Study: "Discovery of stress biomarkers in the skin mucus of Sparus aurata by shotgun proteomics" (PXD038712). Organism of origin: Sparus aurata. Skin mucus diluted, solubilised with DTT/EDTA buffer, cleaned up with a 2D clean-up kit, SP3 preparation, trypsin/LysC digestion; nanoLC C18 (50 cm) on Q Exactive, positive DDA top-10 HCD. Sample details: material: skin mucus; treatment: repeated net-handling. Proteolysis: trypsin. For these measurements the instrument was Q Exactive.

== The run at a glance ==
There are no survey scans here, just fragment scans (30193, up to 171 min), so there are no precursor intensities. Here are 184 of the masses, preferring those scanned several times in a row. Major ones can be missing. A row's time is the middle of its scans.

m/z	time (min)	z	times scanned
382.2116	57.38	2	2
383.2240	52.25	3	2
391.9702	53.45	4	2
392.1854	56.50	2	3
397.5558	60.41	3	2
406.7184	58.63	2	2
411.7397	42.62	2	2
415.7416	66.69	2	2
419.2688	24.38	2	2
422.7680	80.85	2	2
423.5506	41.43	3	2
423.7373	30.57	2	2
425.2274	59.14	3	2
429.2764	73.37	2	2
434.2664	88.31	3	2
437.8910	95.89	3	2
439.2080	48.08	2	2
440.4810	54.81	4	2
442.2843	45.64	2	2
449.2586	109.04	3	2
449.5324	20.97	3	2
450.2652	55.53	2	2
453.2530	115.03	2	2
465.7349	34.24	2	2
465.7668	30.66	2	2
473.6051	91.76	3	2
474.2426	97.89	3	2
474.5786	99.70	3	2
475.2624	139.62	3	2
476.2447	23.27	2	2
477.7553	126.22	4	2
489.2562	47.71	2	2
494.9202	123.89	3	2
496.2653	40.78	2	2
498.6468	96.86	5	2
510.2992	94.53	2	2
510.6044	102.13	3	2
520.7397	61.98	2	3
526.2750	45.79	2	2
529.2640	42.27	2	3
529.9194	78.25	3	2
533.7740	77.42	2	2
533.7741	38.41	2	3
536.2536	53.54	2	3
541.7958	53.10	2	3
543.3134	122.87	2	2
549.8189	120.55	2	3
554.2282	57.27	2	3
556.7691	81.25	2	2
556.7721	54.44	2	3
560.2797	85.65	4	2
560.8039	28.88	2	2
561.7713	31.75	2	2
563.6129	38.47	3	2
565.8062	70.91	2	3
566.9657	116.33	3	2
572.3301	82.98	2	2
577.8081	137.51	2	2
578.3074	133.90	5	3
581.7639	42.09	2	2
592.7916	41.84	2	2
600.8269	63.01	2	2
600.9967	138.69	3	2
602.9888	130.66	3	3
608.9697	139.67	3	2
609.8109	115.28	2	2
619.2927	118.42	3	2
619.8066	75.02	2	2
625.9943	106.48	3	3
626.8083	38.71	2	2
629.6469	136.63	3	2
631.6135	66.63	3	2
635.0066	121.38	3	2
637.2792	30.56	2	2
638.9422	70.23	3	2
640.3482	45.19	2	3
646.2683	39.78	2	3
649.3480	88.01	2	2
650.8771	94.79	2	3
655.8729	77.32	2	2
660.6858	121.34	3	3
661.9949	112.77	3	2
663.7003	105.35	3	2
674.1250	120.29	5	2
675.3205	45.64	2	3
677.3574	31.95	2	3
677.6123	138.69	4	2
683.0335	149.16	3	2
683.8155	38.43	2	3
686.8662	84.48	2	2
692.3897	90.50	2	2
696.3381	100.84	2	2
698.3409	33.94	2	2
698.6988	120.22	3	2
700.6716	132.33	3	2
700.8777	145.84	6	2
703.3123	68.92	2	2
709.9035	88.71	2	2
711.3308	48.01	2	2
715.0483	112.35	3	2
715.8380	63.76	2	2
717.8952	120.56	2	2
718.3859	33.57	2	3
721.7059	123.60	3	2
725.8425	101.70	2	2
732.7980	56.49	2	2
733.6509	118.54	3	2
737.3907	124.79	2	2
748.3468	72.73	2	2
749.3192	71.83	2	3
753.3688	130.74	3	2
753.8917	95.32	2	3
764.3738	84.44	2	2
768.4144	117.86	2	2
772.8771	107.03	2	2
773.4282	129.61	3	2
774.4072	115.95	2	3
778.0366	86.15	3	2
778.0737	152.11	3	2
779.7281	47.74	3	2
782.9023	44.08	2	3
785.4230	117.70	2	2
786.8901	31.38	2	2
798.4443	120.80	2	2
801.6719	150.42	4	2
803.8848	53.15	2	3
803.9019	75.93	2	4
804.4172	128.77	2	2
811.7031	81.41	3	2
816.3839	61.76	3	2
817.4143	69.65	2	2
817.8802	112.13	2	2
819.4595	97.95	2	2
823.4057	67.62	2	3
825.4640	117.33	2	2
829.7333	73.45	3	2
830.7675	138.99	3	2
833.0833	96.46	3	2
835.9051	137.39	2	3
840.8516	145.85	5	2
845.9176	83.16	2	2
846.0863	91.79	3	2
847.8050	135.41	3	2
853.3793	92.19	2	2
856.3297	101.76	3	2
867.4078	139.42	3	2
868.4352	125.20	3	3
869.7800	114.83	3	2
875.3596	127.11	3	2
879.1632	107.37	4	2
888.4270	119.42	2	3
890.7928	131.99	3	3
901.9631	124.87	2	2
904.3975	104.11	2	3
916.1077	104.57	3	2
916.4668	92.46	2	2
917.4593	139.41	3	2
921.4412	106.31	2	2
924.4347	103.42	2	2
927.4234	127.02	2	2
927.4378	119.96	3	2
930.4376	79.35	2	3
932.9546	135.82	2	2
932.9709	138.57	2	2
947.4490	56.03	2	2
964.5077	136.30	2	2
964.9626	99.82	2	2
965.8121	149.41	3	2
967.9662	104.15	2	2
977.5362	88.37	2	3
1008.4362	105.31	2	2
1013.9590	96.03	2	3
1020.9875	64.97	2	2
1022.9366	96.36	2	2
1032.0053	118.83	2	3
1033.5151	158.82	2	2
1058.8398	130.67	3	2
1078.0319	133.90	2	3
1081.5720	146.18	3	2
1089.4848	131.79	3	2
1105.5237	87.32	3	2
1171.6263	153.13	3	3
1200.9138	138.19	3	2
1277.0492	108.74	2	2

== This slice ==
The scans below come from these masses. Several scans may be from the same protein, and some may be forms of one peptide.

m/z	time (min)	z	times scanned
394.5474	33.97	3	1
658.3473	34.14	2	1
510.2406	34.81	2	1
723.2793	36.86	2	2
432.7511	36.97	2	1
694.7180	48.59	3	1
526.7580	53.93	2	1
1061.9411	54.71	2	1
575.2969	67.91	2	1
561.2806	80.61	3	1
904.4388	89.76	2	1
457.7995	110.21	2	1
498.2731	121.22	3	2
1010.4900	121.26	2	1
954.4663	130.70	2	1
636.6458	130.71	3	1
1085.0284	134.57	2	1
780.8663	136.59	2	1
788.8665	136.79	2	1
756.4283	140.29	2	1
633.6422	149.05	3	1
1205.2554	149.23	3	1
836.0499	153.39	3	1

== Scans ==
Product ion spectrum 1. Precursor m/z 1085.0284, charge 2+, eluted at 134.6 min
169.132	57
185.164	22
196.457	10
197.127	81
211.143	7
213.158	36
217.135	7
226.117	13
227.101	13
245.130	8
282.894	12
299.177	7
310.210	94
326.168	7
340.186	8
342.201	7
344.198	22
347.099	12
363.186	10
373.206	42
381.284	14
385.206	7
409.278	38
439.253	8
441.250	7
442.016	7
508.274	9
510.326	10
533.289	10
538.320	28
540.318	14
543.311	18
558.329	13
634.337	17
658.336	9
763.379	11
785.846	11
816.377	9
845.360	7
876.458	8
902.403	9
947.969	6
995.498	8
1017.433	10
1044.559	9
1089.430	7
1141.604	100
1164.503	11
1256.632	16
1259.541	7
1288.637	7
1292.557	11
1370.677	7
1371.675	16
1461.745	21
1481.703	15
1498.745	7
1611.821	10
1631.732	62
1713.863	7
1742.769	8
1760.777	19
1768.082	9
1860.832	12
Best match: PVLVEPLEQFDDEDGLPEK
Confidence: almost certain
What each peak is:
373.206 y3
543.311 y5
658.336 y6
902.403 y8
1017.433 y9
1164.503 y10
1292.557 y11
1631.732 y14
816.377 y14++
1760.777 y15
197.127 b2
310.210 b3
409.278 b4
538.320 b5
1742.769 y15-H2O
169.132 a2
381.284 a4
510.326 a5
185.164 int. VL-CO
211.143 int. PL
213.158 int. VL
227.101 int. EP
326.168 int. VEP
340.186 int. EPL
342.201 int. LVE
439.253 int. LVEP

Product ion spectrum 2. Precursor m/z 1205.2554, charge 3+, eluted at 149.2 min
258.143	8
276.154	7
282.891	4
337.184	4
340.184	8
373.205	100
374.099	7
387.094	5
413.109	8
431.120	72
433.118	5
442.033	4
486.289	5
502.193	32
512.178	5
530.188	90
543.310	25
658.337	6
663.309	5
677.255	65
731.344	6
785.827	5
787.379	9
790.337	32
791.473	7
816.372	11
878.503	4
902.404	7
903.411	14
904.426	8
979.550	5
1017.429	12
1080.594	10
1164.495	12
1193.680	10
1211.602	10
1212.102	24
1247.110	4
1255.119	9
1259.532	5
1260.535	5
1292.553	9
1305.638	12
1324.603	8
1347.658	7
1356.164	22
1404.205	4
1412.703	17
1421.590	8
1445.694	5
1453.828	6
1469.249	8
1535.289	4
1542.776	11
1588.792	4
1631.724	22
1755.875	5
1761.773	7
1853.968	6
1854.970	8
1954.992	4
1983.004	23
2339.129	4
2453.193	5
Against scan 1, the neutral mass is about 1444.70 Da heavier. Recurring here: that scan's y5, y6, y8, y9, y10, y11, y14 and y14++. Moved by the same mass: that scan's b4 to 1853.968 (b17 here), b5 to 1983.004 (b18 here).
Best match: C[Pyro-carbamidomethyl]TEGVFLLTTSPRPVLVEPLEQFDDEDGLPEK
Confidence: more likely than not
What each peak is:
276.154 y2
373.205 y3
486.289 y4
543.310 y5
658.337 y6
787.379 y7
902.404 y8
1017.429 y9
1164.495 y10
1292.553 y11
1421.590 y12
1631.724 y14
816.372 y14++
1211.602 y21++
1255.119 y22++
1305.638 y23++
1356.164 y24++
1412.703 y25++
1469.249 y26++
374.099 b3
431.120 b4
530.188 b5
677.255 b6
790.337 b7
1445.694 b13
1853.968 b17
1983.004 b18
258.143 y2-H2O
1404.205 y25-NH3++
413.109 b4-H2O
512.178 b5-H2O
1347.658 b24-H2O++
502.193 a5
340.184 int. EPL
1212.102 y21++ isotope
1854.970 b17 isotope

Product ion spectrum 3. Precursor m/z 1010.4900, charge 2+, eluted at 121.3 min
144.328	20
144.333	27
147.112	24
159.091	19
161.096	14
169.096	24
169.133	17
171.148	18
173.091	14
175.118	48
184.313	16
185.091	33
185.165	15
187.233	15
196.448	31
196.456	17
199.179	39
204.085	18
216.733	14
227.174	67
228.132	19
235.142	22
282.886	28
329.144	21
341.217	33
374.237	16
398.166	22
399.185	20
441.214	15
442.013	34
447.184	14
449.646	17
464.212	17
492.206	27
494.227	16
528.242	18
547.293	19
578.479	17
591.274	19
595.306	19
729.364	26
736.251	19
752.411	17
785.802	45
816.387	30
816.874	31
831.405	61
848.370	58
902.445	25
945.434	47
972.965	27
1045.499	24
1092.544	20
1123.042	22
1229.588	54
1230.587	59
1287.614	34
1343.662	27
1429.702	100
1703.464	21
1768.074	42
Best match: VGGDYVSLGQVESGPVWDR
Confidence: highly likely
What each peak is:
175.118 y1
729.364 y6
816.387 y7
945.434 y8
1229.588 y11
1429.702 y13
329.144 b4
492.206 b5
591.274 b6
464.212 a5
159.091 Imm-W
1230.587 y11 isotope

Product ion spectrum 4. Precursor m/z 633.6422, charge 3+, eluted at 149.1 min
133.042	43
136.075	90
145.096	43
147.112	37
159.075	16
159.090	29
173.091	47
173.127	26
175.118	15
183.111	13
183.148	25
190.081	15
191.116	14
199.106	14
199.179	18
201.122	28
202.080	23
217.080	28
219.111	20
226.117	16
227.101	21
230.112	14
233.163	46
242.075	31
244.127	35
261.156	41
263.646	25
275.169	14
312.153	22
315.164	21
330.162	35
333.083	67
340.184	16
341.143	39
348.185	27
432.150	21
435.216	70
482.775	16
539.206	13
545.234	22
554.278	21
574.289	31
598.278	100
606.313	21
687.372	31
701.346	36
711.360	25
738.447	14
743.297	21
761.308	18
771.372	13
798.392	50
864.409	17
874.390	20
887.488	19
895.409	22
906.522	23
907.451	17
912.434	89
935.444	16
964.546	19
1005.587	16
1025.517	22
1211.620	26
Best match: DGC[Carbamidomethyl]VLSELINSLYSSNK
Confidence: almost certain
What each peak is:
147.112 y1
261.156 y2
348.185 y3
435.216 y4
598.278 y5
711.360 y6
798.392 y7
912.434 y8
1025.517 y9
333.083 b3
432.150 b4
545.234 b5
761.308 b7
874.390 b8
244.127 y2-NH3
895.409 y8-NH3
743.297 b7-H2O
173.127 int. LS-CO
183.111 int. LS-H2O
201.122 int. LS
202.080 int. NS
217.080 int. SE
312.153 int. LSE-H2O
315.164 int. INS
330.162 int. LSE
133.042 Imm-C(cam)
136.075 Imm-Y

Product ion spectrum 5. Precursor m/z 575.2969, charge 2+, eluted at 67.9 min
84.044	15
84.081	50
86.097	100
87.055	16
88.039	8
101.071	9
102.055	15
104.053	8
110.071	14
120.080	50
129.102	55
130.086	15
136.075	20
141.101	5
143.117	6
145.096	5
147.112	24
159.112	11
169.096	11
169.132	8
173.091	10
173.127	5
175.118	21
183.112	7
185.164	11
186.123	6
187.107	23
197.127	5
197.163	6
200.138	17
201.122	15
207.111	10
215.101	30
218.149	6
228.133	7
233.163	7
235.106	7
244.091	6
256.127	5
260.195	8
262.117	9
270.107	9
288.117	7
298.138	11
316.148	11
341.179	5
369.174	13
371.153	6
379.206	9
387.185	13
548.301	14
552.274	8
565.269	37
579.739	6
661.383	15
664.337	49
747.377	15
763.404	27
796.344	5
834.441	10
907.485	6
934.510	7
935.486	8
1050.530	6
Best match: VDTAVVGEFGR
Confidence: almost certain
What each peak is:
175.118 y1
379.206 y3
565.269 y5
664.337 y6
763.404 y7
834.441 y8
935.486 y9
215.101 b2
316.148 b3
387.185 b4
298.138 b3-H2O
369.174 b4-H2O
187.107 a2
270.107 int. DTA-H2O
288.117 int. DTA
84.044 Imm-E-H2O
88.039 Imm-D
102.055 Imm-E
120.080 Imm-F

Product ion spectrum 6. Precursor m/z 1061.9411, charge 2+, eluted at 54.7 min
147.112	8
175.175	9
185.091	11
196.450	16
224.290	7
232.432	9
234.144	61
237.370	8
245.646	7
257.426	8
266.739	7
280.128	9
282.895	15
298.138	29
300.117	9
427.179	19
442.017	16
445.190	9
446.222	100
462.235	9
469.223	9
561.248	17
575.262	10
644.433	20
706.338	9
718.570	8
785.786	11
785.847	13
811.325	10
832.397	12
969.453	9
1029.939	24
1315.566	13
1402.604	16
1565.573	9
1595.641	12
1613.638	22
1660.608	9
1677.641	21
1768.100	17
Best match: [Acetyl]-ATTEM[Oxidation]ESGSSDHGTLDPDSK
Confidence: highly likely
What each peak is:
147.112 y1
234.144 y2
446.222 y4
561.248 y5
832.397 y8
969.453 y9
1315.566 y13
1402.604 y14
445.190 b4
1677.641 b16
298.138 b3-H2O
427.179 b4-H2O
1613.638 b16-CH4SO
1029.939 parent-CH4SO++
300.117 int. PDS

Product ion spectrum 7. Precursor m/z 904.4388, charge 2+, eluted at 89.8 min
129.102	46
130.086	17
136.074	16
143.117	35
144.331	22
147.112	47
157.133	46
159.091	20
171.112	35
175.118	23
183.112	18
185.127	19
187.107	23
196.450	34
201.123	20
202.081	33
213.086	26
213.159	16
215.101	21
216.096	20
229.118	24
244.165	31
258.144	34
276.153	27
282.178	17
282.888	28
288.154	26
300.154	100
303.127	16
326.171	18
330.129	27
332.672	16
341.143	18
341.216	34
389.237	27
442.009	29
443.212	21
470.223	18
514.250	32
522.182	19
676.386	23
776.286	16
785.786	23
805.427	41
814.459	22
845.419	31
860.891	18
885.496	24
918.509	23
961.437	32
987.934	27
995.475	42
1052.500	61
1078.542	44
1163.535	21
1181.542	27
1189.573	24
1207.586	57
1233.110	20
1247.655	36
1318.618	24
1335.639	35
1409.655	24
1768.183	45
Best match: GLSNTQEC[Carbamidomethyl]LESSLIEK
Confidence: almost certain
What each peak is:
147.112 y1
276.153 y2
389.237 y3
676.386 y6
805.427 y7
918.509 y8
1078.542 y9
1207.586 y10
1335.639 y11
171.112 b2
258.144 b3
129.102 y1-H2O
130.086 y1-NH3
1189.573 y10-H2O
1318.618 y11-NH3
143.117 a2
288.154 int. SSL
303.127 int. SNT

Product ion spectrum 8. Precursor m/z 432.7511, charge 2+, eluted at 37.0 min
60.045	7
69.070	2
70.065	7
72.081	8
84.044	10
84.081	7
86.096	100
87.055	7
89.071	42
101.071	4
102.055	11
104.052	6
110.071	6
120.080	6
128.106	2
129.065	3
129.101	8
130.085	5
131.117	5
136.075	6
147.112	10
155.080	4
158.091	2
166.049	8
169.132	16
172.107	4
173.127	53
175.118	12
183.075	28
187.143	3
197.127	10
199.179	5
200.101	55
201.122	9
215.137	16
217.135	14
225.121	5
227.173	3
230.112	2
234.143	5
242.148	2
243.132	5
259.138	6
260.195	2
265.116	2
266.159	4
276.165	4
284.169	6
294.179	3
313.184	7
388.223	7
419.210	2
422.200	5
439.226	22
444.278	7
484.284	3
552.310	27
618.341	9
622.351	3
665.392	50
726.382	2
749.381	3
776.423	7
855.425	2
Best match: AQLIYTR
Confidence: highly likely
What each peak is:
175.118 y1
276.165 y2
439.226 y3
552.310 y4
665.392 y5
200.101 b2
313.184 b3
158.091 y1-NH3
259.138 y2-NH3
422.200 y3-NH3
776.423 y6-NH3
388.223 y6-H2O++
183.075 b2-NH3
172.107 a2
199.179 int. LI-CO
227.173 int. LI
242.148 int. QL
265.116 int. YT
84.044 Imm-Q-NH3
86.096 Imm-L/I
101.071 Imm-Q
136.075 Imm-Y

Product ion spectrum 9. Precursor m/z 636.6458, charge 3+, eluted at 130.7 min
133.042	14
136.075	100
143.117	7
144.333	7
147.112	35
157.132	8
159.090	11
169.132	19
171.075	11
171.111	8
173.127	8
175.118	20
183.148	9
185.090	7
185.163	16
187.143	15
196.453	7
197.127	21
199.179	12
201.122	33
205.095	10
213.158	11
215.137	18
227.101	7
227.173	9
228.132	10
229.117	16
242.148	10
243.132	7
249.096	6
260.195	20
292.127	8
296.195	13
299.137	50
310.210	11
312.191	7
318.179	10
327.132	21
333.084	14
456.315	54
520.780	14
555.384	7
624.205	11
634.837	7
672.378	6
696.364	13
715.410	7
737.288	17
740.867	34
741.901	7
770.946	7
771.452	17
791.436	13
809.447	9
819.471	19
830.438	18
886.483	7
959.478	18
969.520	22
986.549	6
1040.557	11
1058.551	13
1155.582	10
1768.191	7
Best match: GDC[Carbamidomethyl]YQILVEDC[Carbamidomethyl]VPVLK
Confidence: almost certain
What each peak is:
147.112 y1
260.195 y2
456.315 y4
555.384 y5
715.410 y6
830.438 y7
959.478 y8
1058.551 y9
333.084 b3
624.205 b5
737.288 b6
296.195 int. VPV
310.210 int. PVL
133.042 Imm-C(cam)
136.075 Imm-Y

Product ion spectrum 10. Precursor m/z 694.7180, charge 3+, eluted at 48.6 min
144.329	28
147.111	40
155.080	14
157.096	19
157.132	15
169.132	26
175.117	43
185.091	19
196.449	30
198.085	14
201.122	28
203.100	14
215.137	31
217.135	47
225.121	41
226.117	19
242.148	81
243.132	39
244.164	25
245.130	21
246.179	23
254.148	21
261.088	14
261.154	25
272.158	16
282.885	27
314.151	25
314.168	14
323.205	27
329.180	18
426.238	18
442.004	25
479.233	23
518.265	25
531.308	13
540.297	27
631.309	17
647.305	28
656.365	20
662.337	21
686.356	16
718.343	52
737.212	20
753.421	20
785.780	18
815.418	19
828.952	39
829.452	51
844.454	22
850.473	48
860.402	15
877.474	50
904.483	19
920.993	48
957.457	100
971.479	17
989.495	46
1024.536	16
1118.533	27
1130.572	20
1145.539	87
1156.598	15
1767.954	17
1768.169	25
Best match: IQSPPPKPNVSSPPPNLANK
Confidence: highly likely
What each peak is:
147.111 y1
261.154 y2
656.365 y6
753.421 y7
850.473 y8
1024.536 y10
828.952 y16++
877.474 y17++
920.993 y18++
242.148 b2
329.180 b3
225.121 b2-NH3
323.205 int. PPK
829.452 y16++ isotope
Probably mixed in: ASLEGTLAETQNR [z=2] - y1 175.117, b3 272.158, y4 518.265, y5 647.305, y6 718.343, y9 989.495, y10 1118.533

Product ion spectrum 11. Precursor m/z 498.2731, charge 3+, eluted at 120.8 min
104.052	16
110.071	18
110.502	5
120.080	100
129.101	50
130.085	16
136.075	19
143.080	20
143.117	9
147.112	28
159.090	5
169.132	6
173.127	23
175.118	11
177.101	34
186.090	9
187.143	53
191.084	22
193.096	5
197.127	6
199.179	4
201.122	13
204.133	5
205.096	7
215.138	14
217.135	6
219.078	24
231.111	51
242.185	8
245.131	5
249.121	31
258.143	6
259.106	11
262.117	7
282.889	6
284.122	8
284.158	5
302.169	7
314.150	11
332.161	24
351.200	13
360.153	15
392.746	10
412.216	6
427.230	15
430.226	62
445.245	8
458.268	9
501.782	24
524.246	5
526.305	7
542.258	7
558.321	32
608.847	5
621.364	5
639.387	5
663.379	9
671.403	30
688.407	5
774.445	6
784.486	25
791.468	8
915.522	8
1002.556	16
Best match: EFTLSMLLKPGEK
Confidence: almost certain
What each peak is:
147.112 y1
430.226 y4
558.321 y5
671.403 y6
784.486 y7
392.746 y7++
915.522 y8
458.268 y8++
1002.556 y9
501.782 y9++
608.847 y11++
129.101 y1-H2O
130.085 y1-NH3
258.143 y2-H2O
412.216 y4-H2O
259.106 b2-H2O
360.153 b3-H2O
249.121 a2
173.127 int. LS-CO
187.143 int. TL-CO
191.084 int. SM-CO
197.127 int. TL-H2O
201.122 int. LS
215.138 int. TL
217.135 int. ML-CO
219.078 int. SM
242.185 int. LK
245.131 int. ML
284.122 int. PGE
284.158 int. TLS-H2O
302.169 int. TLS
314.150 int. LSM-H2O
332.161 int. LSM
445.245 int. LSML
104.052 Imm-M
120.080 Imm-F

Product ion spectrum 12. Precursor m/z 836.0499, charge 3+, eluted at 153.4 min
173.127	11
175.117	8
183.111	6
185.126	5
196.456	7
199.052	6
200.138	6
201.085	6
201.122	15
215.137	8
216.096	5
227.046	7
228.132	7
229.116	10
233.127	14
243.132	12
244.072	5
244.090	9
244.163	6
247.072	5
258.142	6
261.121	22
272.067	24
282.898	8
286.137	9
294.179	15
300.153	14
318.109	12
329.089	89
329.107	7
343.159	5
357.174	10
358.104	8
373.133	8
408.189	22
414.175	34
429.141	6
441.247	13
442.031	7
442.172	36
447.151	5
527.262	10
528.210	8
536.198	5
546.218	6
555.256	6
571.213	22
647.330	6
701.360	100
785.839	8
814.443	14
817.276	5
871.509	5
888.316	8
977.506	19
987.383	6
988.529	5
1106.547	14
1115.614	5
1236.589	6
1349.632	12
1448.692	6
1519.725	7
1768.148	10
Best match: C[Carbamidomethyl]Q[Ammonia-loss]GLEMDAVAVNEEYIPYFFK
Confidence: more likely than not
What each peak is:
294.179 y2
441.247 y3
701.360 y5
814.443 y6
977.506 y7
1106.547 y8
1349.632 y10
1448.692 y11
1519.725 y12
272.067 b2
329.089 b3
442.172 b4
571.213 b5
817.276 b7
888.316 b8
987.383 b9
244.072 a2
414.175 a4
215.137 int. LE-CO
216.096 int. NE-CO
233.127 int. PY-CO
243.132 int. LE
244.090 int. NE
247.072 int. MD
261.121 int. PY
286.137 int. DAV
300.153 int. GLE
318.109 int. MDA
343.159 int. VNE
357.174 int. DAVA
373.133 int. NEE
408.189 int. PYF
447.151 int. EMDA
536.198 int. NEEY
555.256 int. PYFF

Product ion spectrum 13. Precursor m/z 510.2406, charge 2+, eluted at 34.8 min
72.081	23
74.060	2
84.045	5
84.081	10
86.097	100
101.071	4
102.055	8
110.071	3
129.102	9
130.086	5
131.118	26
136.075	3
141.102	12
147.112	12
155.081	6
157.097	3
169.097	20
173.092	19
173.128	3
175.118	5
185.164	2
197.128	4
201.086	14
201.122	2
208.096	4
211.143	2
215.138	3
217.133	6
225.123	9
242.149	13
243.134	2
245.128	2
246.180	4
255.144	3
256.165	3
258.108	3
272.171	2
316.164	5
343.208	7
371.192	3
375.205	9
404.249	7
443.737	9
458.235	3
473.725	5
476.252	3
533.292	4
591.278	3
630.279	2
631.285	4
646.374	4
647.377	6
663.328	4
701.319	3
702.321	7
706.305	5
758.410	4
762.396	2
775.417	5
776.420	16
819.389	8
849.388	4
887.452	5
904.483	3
Best match: AELDDTPMK
Confidence: almost certain
What each peak is:
147.112 y1
375.205 y3
476.252 y4
591.278 y5
706.305 y6
819.389 y7
201.086 b2
129.102 y1-H2O
130.086 y1-NH3
173.092 a2
74.060 Imm-T
84.045 Imm-E-H2O
84.081 Imm-K-NH3
86.097 Imm-L/I
102.055 Imm-E
Probably mixed in: LQELEGTVK [z=2] - b2 242.149, y2 246.180, b3 371.192, y4 404.249, y5 533.292, y6 646.374, y7 775.417

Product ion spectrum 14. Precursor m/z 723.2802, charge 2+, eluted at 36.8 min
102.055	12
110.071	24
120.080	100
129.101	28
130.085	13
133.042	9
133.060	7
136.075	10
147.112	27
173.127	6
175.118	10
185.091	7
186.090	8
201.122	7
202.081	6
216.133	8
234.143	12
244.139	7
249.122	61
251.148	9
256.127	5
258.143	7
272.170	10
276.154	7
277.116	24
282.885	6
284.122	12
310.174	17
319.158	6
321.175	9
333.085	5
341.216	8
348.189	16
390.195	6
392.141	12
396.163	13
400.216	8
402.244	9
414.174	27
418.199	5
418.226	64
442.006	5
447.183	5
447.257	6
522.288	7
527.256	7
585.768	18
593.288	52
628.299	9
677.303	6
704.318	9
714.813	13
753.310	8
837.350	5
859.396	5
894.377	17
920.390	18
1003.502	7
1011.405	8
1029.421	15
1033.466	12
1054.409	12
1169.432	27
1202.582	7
Best match: FEDC[Carbamidomethyl]GDEPGEYK
Confidence: almost certain
What each peak is:
147.112 y1
310.174 y2
593.288 y5
837.350 y7
894.377 y8
1054.409 y9
1169.432 y10
277.116 b2
392.141 b3
129.101 y1-H2O
130.085 y1-NH3
704.318 y6-H2O
249.122 a2
284.122 int. EPG
333.085 int. DC[Carbamidomethyl]G
447.183 int. PGEY
102.055 Imm-E
120.080 Imm-F
133.042 Imm-C(cam)
136.075 Imm-Y

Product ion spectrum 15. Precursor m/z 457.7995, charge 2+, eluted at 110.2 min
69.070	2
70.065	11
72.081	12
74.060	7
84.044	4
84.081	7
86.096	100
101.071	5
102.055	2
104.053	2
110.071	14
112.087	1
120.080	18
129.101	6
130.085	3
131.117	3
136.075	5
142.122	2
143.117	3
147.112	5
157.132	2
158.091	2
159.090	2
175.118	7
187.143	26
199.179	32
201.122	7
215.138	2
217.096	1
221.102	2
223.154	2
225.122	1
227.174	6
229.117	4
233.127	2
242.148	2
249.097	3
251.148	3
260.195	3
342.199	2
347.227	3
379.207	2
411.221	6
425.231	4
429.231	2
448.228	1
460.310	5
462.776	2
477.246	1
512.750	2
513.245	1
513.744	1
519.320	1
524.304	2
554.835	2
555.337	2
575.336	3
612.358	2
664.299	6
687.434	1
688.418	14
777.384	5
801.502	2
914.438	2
Best match: LILDLSIK
Confidence: almost certain
What each peak is:
147.112 y1
260.195 y2
347.227 y3
460.310 y4
575.336 y5
688.418 y6
801.502 y7
227.174 b2
129.101 y1-H2O
130.085 y1-NH3
199.179 a2
201.122 int. LS
229.117 int. LD
342.199 int. ILD
429.231 int. LDLS
84.081 Imm-K-NH3
86.096 Imm-L/I
Probably mixed in: TILQHLSESWR [z=3] - y1 175.118, b2 215.138, y3 448.228, y5 664.299, y6 777.384, y7 914.438

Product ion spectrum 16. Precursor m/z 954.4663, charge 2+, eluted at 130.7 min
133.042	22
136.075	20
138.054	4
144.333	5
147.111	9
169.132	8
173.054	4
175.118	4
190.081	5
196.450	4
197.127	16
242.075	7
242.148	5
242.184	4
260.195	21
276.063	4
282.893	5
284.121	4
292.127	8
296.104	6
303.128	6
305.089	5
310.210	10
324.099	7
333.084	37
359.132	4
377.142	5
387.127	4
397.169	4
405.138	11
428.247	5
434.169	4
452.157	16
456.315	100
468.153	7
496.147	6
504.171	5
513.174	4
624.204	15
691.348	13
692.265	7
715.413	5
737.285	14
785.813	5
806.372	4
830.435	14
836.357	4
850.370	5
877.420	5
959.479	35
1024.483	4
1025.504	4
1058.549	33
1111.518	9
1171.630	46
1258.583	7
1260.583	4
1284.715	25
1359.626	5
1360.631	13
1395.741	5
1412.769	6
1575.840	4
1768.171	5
Same neutral mass as scan 9, at another charge and at about the same time. The peaks in common include scan 9's b6, y1, y2, y4, y6, y7, y8 and y9.
Best match: GDC[Carbamidomethyl]YQILVEDC[Carbamidomethyl]VPVLK
Confidence: almost certain
What each peak is:
147.111 y1
260.195 y2
456.315 y4
715.413 y6
830.435 y7
959.479 y8
1058.549 y9
1171.630 y10
1284.715 y11
1412.769 y12
1575.840 y13
173.054 b2
333.084 b3
496.147 b4
624.204 b5
737.285 b6
850.370 b7
242.184 y2-H2O
1395.741 y12-NH3
305.089 a3
468.153 a4
169.132 int. VP-CO
197.127 int. VP
242.148 int. QI
276.063 int. DC[Carbamidomethyl]
292.127 int. YQ
296.104 int. C[Carbamidomethyl]Y-CO
310.210 int. PVL
324.099 int. C[Carbamidomethyl]Y
452.157 int. C[Carbamidomethyl]YQ
504.171 int. VEDC[Carbamidomethyl]
133.042 Imm-C(cam)
136.075 Imm-Y

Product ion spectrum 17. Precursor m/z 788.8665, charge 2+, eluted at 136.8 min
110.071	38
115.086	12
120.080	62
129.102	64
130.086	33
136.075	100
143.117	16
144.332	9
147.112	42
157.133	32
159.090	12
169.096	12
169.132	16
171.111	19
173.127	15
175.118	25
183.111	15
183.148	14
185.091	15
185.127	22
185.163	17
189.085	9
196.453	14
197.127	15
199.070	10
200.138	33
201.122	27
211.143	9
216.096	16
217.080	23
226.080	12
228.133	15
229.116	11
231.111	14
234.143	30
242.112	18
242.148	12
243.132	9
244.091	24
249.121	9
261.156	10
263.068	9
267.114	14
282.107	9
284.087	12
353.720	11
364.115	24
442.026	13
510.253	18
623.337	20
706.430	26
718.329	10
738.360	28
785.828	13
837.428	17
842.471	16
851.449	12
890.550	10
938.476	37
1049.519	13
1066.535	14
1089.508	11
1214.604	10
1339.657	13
Best match: TDM[Oxidation]FQTVDLFESK
Confidence: almost certain
What each peak is:
147.112 y1
234.143 y2
510.253 y4
623.337 y5
738.360 y6
837.428 y7
938.476 y8
1066.535 y9
217.080 b2
364.115 b3
129.102 y1-H2O
130.086 y1-NH3
199.070 b2-H2O
189.085 a2
120.080 Imm-F

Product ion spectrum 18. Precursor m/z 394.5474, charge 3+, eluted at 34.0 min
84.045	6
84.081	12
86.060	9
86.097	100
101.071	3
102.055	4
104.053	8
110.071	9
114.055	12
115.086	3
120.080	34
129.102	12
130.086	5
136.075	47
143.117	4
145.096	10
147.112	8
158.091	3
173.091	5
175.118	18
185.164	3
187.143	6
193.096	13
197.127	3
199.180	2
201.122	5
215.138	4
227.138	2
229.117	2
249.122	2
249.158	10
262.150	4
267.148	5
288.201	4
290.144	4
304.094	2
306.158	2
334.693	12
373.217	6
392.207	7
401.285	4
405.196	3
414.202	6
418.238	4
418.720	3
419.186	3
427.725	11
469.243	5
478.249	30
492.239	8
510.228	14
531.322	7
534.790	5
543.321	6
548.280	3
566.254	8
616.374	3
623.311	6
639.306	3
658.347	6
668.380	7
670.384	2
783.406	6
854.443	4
Best match: [Acetyl]-AITADHIRDK
Confidence: almost certain
What each peak is:
147.112 y1
418.238 y3
531.322 y4
668.380 y5
334.693 y5++
783.406 y6
392.207 y6++
854.443 y7
427.725 y7++
478.249 y8++
534.790 y9++
114.055 b1
227.138 b2
129.102 y1-H2O
130.086 y1-NH3
418.720 y7-H2O++
469.243 y8-H2O++
86.060 a1
145.096 int. TA-CO
173.091 int. TA
187.143 int. IT-CO
197.127 int. IT-H2O
215.138 int. IT
84.081 Imm-K-NH3
86.097 Imm-L/I
110.071 Imm-H

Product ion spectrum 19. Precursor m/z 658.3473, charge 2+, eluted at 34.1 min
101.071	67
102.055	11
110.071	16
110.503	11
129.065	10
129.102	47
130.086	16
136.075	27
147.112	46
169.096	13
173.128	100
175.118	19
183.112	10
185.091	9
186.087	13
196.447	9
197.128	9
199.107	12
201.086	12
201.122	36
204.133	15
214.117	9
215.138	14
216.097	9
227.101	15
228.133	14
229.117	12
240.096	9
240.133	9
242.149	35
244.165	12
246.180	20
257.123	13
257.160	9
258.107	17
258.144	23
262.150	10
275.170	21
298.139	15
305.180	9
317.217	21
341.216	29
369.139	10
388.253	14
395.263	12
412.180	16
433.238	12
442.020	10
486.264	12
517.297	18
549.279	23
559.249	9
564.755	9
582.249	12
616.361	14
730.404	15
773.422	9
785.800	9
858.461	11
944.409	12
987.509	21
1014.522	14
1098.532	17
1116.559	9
Best match: SLQEQNVEIQK
Confidence: almost certain
What each peak is:
147.112 y1
275.170 y2
388.253 y3
517.297 y4
616.361 y5
730.404 y6
858.461 y7
987.509 y8
201.122 b2
129.102 y1-H2O
130.086 y1-NH3
257.160 y2-H2O
258.144 y2-NH3
1098.532 y9-NH3
549.279 y9-H2O++
183.112 b2-H2O
173.128 a2
101.071 Imm-Q
102.055 Imm-E

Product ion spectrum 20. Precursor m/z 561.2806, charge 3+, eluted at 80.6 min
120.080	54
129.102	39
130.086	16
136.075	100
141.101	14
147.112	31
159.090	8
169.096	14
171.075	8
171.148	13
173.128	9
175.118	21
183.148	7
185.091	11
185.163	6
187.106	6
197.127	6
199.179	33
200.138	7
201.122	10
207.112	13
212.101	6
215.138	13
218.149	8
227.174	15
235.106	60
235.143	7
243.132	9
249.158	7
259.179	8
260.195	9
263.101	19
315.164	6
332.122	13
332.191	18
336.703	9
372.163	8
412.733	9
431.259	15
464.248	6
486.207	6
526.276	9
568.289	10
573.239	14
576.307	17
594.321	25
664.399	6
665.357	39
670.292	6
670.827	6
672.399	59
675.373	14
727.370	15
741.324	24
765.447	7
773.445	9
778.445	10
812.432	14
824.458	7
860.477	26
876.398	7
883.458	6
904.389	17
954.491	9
Best match: AYHNSPAYLAYVNAK
Confidence: almost certain
What each peak is:
147.112 y1
218.149 y2
332.191 y3
431.259 y4
594.321 y5
665.357 y6
778.445 y7
235.106 b2
372.163 b3
486.207 b4
573.239 b5
670.292 b6
741.324 b7
904.389 b8
129.102 y1-H2O
130.086 y1-NH3
200.138 y2-H2O
201.122 y2-NH3
315.164 y3-NH3
207.112 a2
876.398 a8
141.101 int. PA-CO
169.096 int. PA
185.091 int. SP
136.075 Imm-Y

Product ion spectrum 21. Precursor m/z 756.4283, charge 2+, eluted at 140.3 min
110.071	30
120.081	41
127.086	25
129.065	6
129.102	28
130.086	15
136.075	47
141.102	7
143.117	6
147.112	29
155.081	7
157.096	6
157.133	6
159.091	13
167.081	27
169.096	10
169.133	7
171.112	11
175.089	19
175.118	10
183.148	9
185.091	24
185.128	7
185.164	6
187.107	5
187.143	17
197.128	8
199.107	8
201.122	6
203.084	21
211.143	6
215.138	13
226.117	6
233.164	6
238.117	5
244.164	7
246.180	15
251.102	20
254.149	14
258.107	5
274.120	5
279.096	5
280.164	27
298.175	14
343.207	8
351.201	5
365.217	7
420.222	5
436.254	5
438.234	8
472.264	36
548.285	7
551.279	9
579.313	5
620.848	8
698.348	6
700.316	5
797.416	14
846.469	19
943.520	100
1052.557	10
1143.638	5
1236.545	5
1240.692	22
Best match: ASIPSLPPAVADFVK
Confidence: almost certain
What each peak is:
147.112 y1
246.180 y2
579.313 y5
846.469 y8
943.520 y9
472.264 y9++
1143.638 y11
1240.692 y12
620.848 y12++
129.102 y1-H2O
130.086 y1-NH3
254.149 b3-H2O
351.201 b4-H2O
438.234 b5-H2O
244.164 a3
280.164 int. SIP-H2O
298.175 int. SIP
365.217 int. PPAV
436.254 int. PPAVA
551.279 int. PPAVAD
120.081 Imm-F

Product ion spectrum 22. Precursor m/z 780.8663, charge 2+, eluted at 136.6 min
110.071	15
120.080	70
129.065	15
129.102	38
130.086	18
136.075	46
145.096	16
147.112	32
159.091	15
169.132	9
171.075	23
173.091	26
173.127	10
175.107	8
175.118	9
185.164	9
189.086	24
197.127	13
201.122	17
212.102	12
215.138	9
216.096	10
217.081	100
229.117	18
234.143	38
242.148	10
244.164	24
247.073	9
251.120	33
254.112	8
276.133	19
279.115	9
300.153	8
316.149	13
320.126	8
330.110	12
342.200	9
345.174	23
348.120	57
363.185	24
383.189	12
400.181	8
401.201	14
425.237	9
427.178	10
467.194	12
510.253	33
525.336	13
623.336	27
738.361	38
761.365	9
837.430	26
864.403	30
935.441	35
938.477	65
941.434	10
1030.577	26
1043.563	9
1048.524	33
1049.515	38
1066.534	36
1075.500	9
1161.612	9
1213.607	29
Relative to scan 17, this peptide measures about 16.00 Da lighter. Recurring here: that scan's y1, y2, y4, y5, y6, y7, y8 and y9. Shifted by that mass: that scan's b3 to 348.120.
Best match: TDMFQTVDLFESK
Confidence: almost certain
What each peak is:
147.112 y1
234.143 y2
363.185 y3
510.253 y4
623.336 y5
738.361 y6
837.430 y7
938.477 y8
1066.534 y9
1213.607 y10
217.081 b2
348.120 b3
129.102 y1-H2O
130.086 y1-NH3
345.174 y3-H2O
1048.524 y9-H2O
1049.515 y9-NH3
330.110 b3-H2O
189.086 a2
320.126 a3
173.127 int. TV-CO
201.122 int. TV
229.117 int. DL
247.073 int. DM
251.120 int. MF-CO
276.133 int. FQ
279.115 int. MF
316.149 int. TVD
120.080 Imm-F

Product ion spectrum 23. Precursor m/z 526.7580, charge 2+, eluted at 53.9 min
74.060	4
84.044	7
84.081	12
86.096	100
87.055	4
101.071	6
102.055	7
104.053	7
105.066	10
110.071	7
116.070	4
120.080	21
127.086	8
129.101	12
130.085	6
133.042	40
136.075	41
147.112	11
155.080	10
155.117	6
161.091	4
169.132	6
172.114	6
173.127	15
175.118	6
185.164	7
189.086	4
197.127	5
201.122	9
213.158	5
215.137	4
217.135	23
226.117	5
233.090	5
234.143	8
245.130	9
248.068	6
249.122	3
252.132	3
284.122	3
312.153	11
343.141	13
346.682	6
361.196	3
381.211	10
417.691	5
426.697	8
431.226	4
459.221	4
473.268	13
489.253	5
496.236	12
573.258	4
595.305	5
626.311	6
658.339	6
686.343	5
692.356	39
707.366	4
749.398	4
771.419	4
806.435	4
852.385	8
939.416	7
Best match: LSC[Carbamidomethyl]PVDFSK
Confidence: almost certain
What each peak is:
147.112 y1
234.143 y2
381.211 y3
496.236 y4
595.305 y5
692.356 y6
346.682 y6++
852.385 y7
426.697 y7++
939.416 y8
201.122 b2
129.101 y1-H2O
130.085 y1-NH3
417.691 y7-H2O++
343.141 b3-H2O
173.127 a2
169.132 int. PV-CO
197.127 int. PV
248.068 int. SC[Carbamidomethyl]
312.153 int. PVD
459.221 int. PVDF
84.081 Imm-K-NH3
86.096 Imm-L/I
120.080 Imm-F
133.042 Imm-C(cam)

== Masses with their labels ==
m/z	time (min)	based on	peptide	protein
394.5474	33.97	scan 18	[Acetyl]-AITADHIRDK	BOLA2B
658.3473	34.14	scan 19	SLQEQNVEIQK	Si:ch211-220f16.2 (A0A671XRT6)
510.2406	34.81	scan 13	AELDDTPMK	sfpq
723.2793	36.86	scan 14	FEDC[Carbamidomethyl]GDEPGEYK	atp1b1b
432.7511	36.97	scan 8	AQLIYTR	RPS25
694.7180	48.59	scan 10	IQSPPPKPNVSSPPPNLANK	sfpq
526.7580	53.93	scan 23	LSC[Carbamidomethyl]PVDFSK	SMS
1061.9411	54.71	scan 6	[Acetyl]-ATTEM[Oxidation]ESGSSDHGTLDPDSK	DENR
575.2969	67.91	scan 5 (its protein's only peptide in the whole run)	VDTAVVGEFGR	COMMD2 (rests on one peptide)
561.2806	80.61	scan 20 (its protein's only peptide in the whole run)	AYHNSPAYLAYVNAK	SMARCE1 (rests on one peptide)
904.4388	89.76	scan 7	GLSNTQEC[Carbamidomethyl]LESSLIEK	Si:ch211-220f16.2 (A0A671XRT6)
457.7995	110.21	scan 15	LILDLSIK	SMS
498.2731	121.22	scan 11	EFTLSMLLKPGEK	sfpq
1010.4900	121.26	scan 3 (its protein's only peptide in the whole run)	VGGDYVSLGQVESGPVWDR	IGF2R (rests on one peptide)
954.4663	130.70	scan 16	GDC[Carbamidomethyl]YQILVEDC[Carbamidomethyl]VPVLK	SMS
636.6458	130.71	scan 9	GDC[Carbamidomethyl]YQILVEDC[Carbamidomethyl]VPVLK	SMS
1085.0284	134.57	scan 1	PVLVEPLEQFDDEDGLPEK	sfpq
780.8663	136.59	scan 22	TDMFQTVDLFESK	TAGLN
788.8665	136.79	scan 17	TDM[Oxidation]FQTVDLFESK	TAGLN
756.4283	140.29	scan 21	ASIPSLPPAVADFVK	phosphoenolpyruvate carboxykinase (GTP) (A0A671VLK4)
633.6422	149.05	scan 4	DGC[Carbamidomethyl]VLSELINSLYSSNK	TAGLN
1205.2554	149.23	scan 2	C[Pyro-carbamidomethyl]TEGVFLLTTSPRPVLVEPLEQFDDEDGLPEK (uncertain)	sfpq, if the peptide is right
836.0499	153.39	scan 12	C[Carbamidomethyl]Q[Ammonia-loss]GLEMDAVAVNEEYIPYFFK (uncertain)	hpxa, if the peptide is right

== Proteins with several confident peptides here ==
- Scans 1, 10, 11 and 13: 4 peptides of Splicing factor proline/glutamine-rich (sfpq, A0A671YVS8). These scans cover residues 136-155, 265-277, 336-344 and 430-448 of its 676 residues. Scan 2 may belong here too.
- Scans 4, 17 and 22: 2 peptides of Transgelin (TAGLN, A0A671X4V3). These scans cover residues 68-84 and 117-129 of its 212 residues.
- Scans 7 and 19: 2 peptides of Si:ch211-220f16.2 (A0A671XRT6). These scans cover residues 456-471 and 963-973 of its 1755 residues.
- Scans 9, 15, 16 and 23: 3 peptides of Spermine synthase (SMS, A0A671TST9). These scans cover residues 243-258, 294-301 and 332-340 of its 360 residues.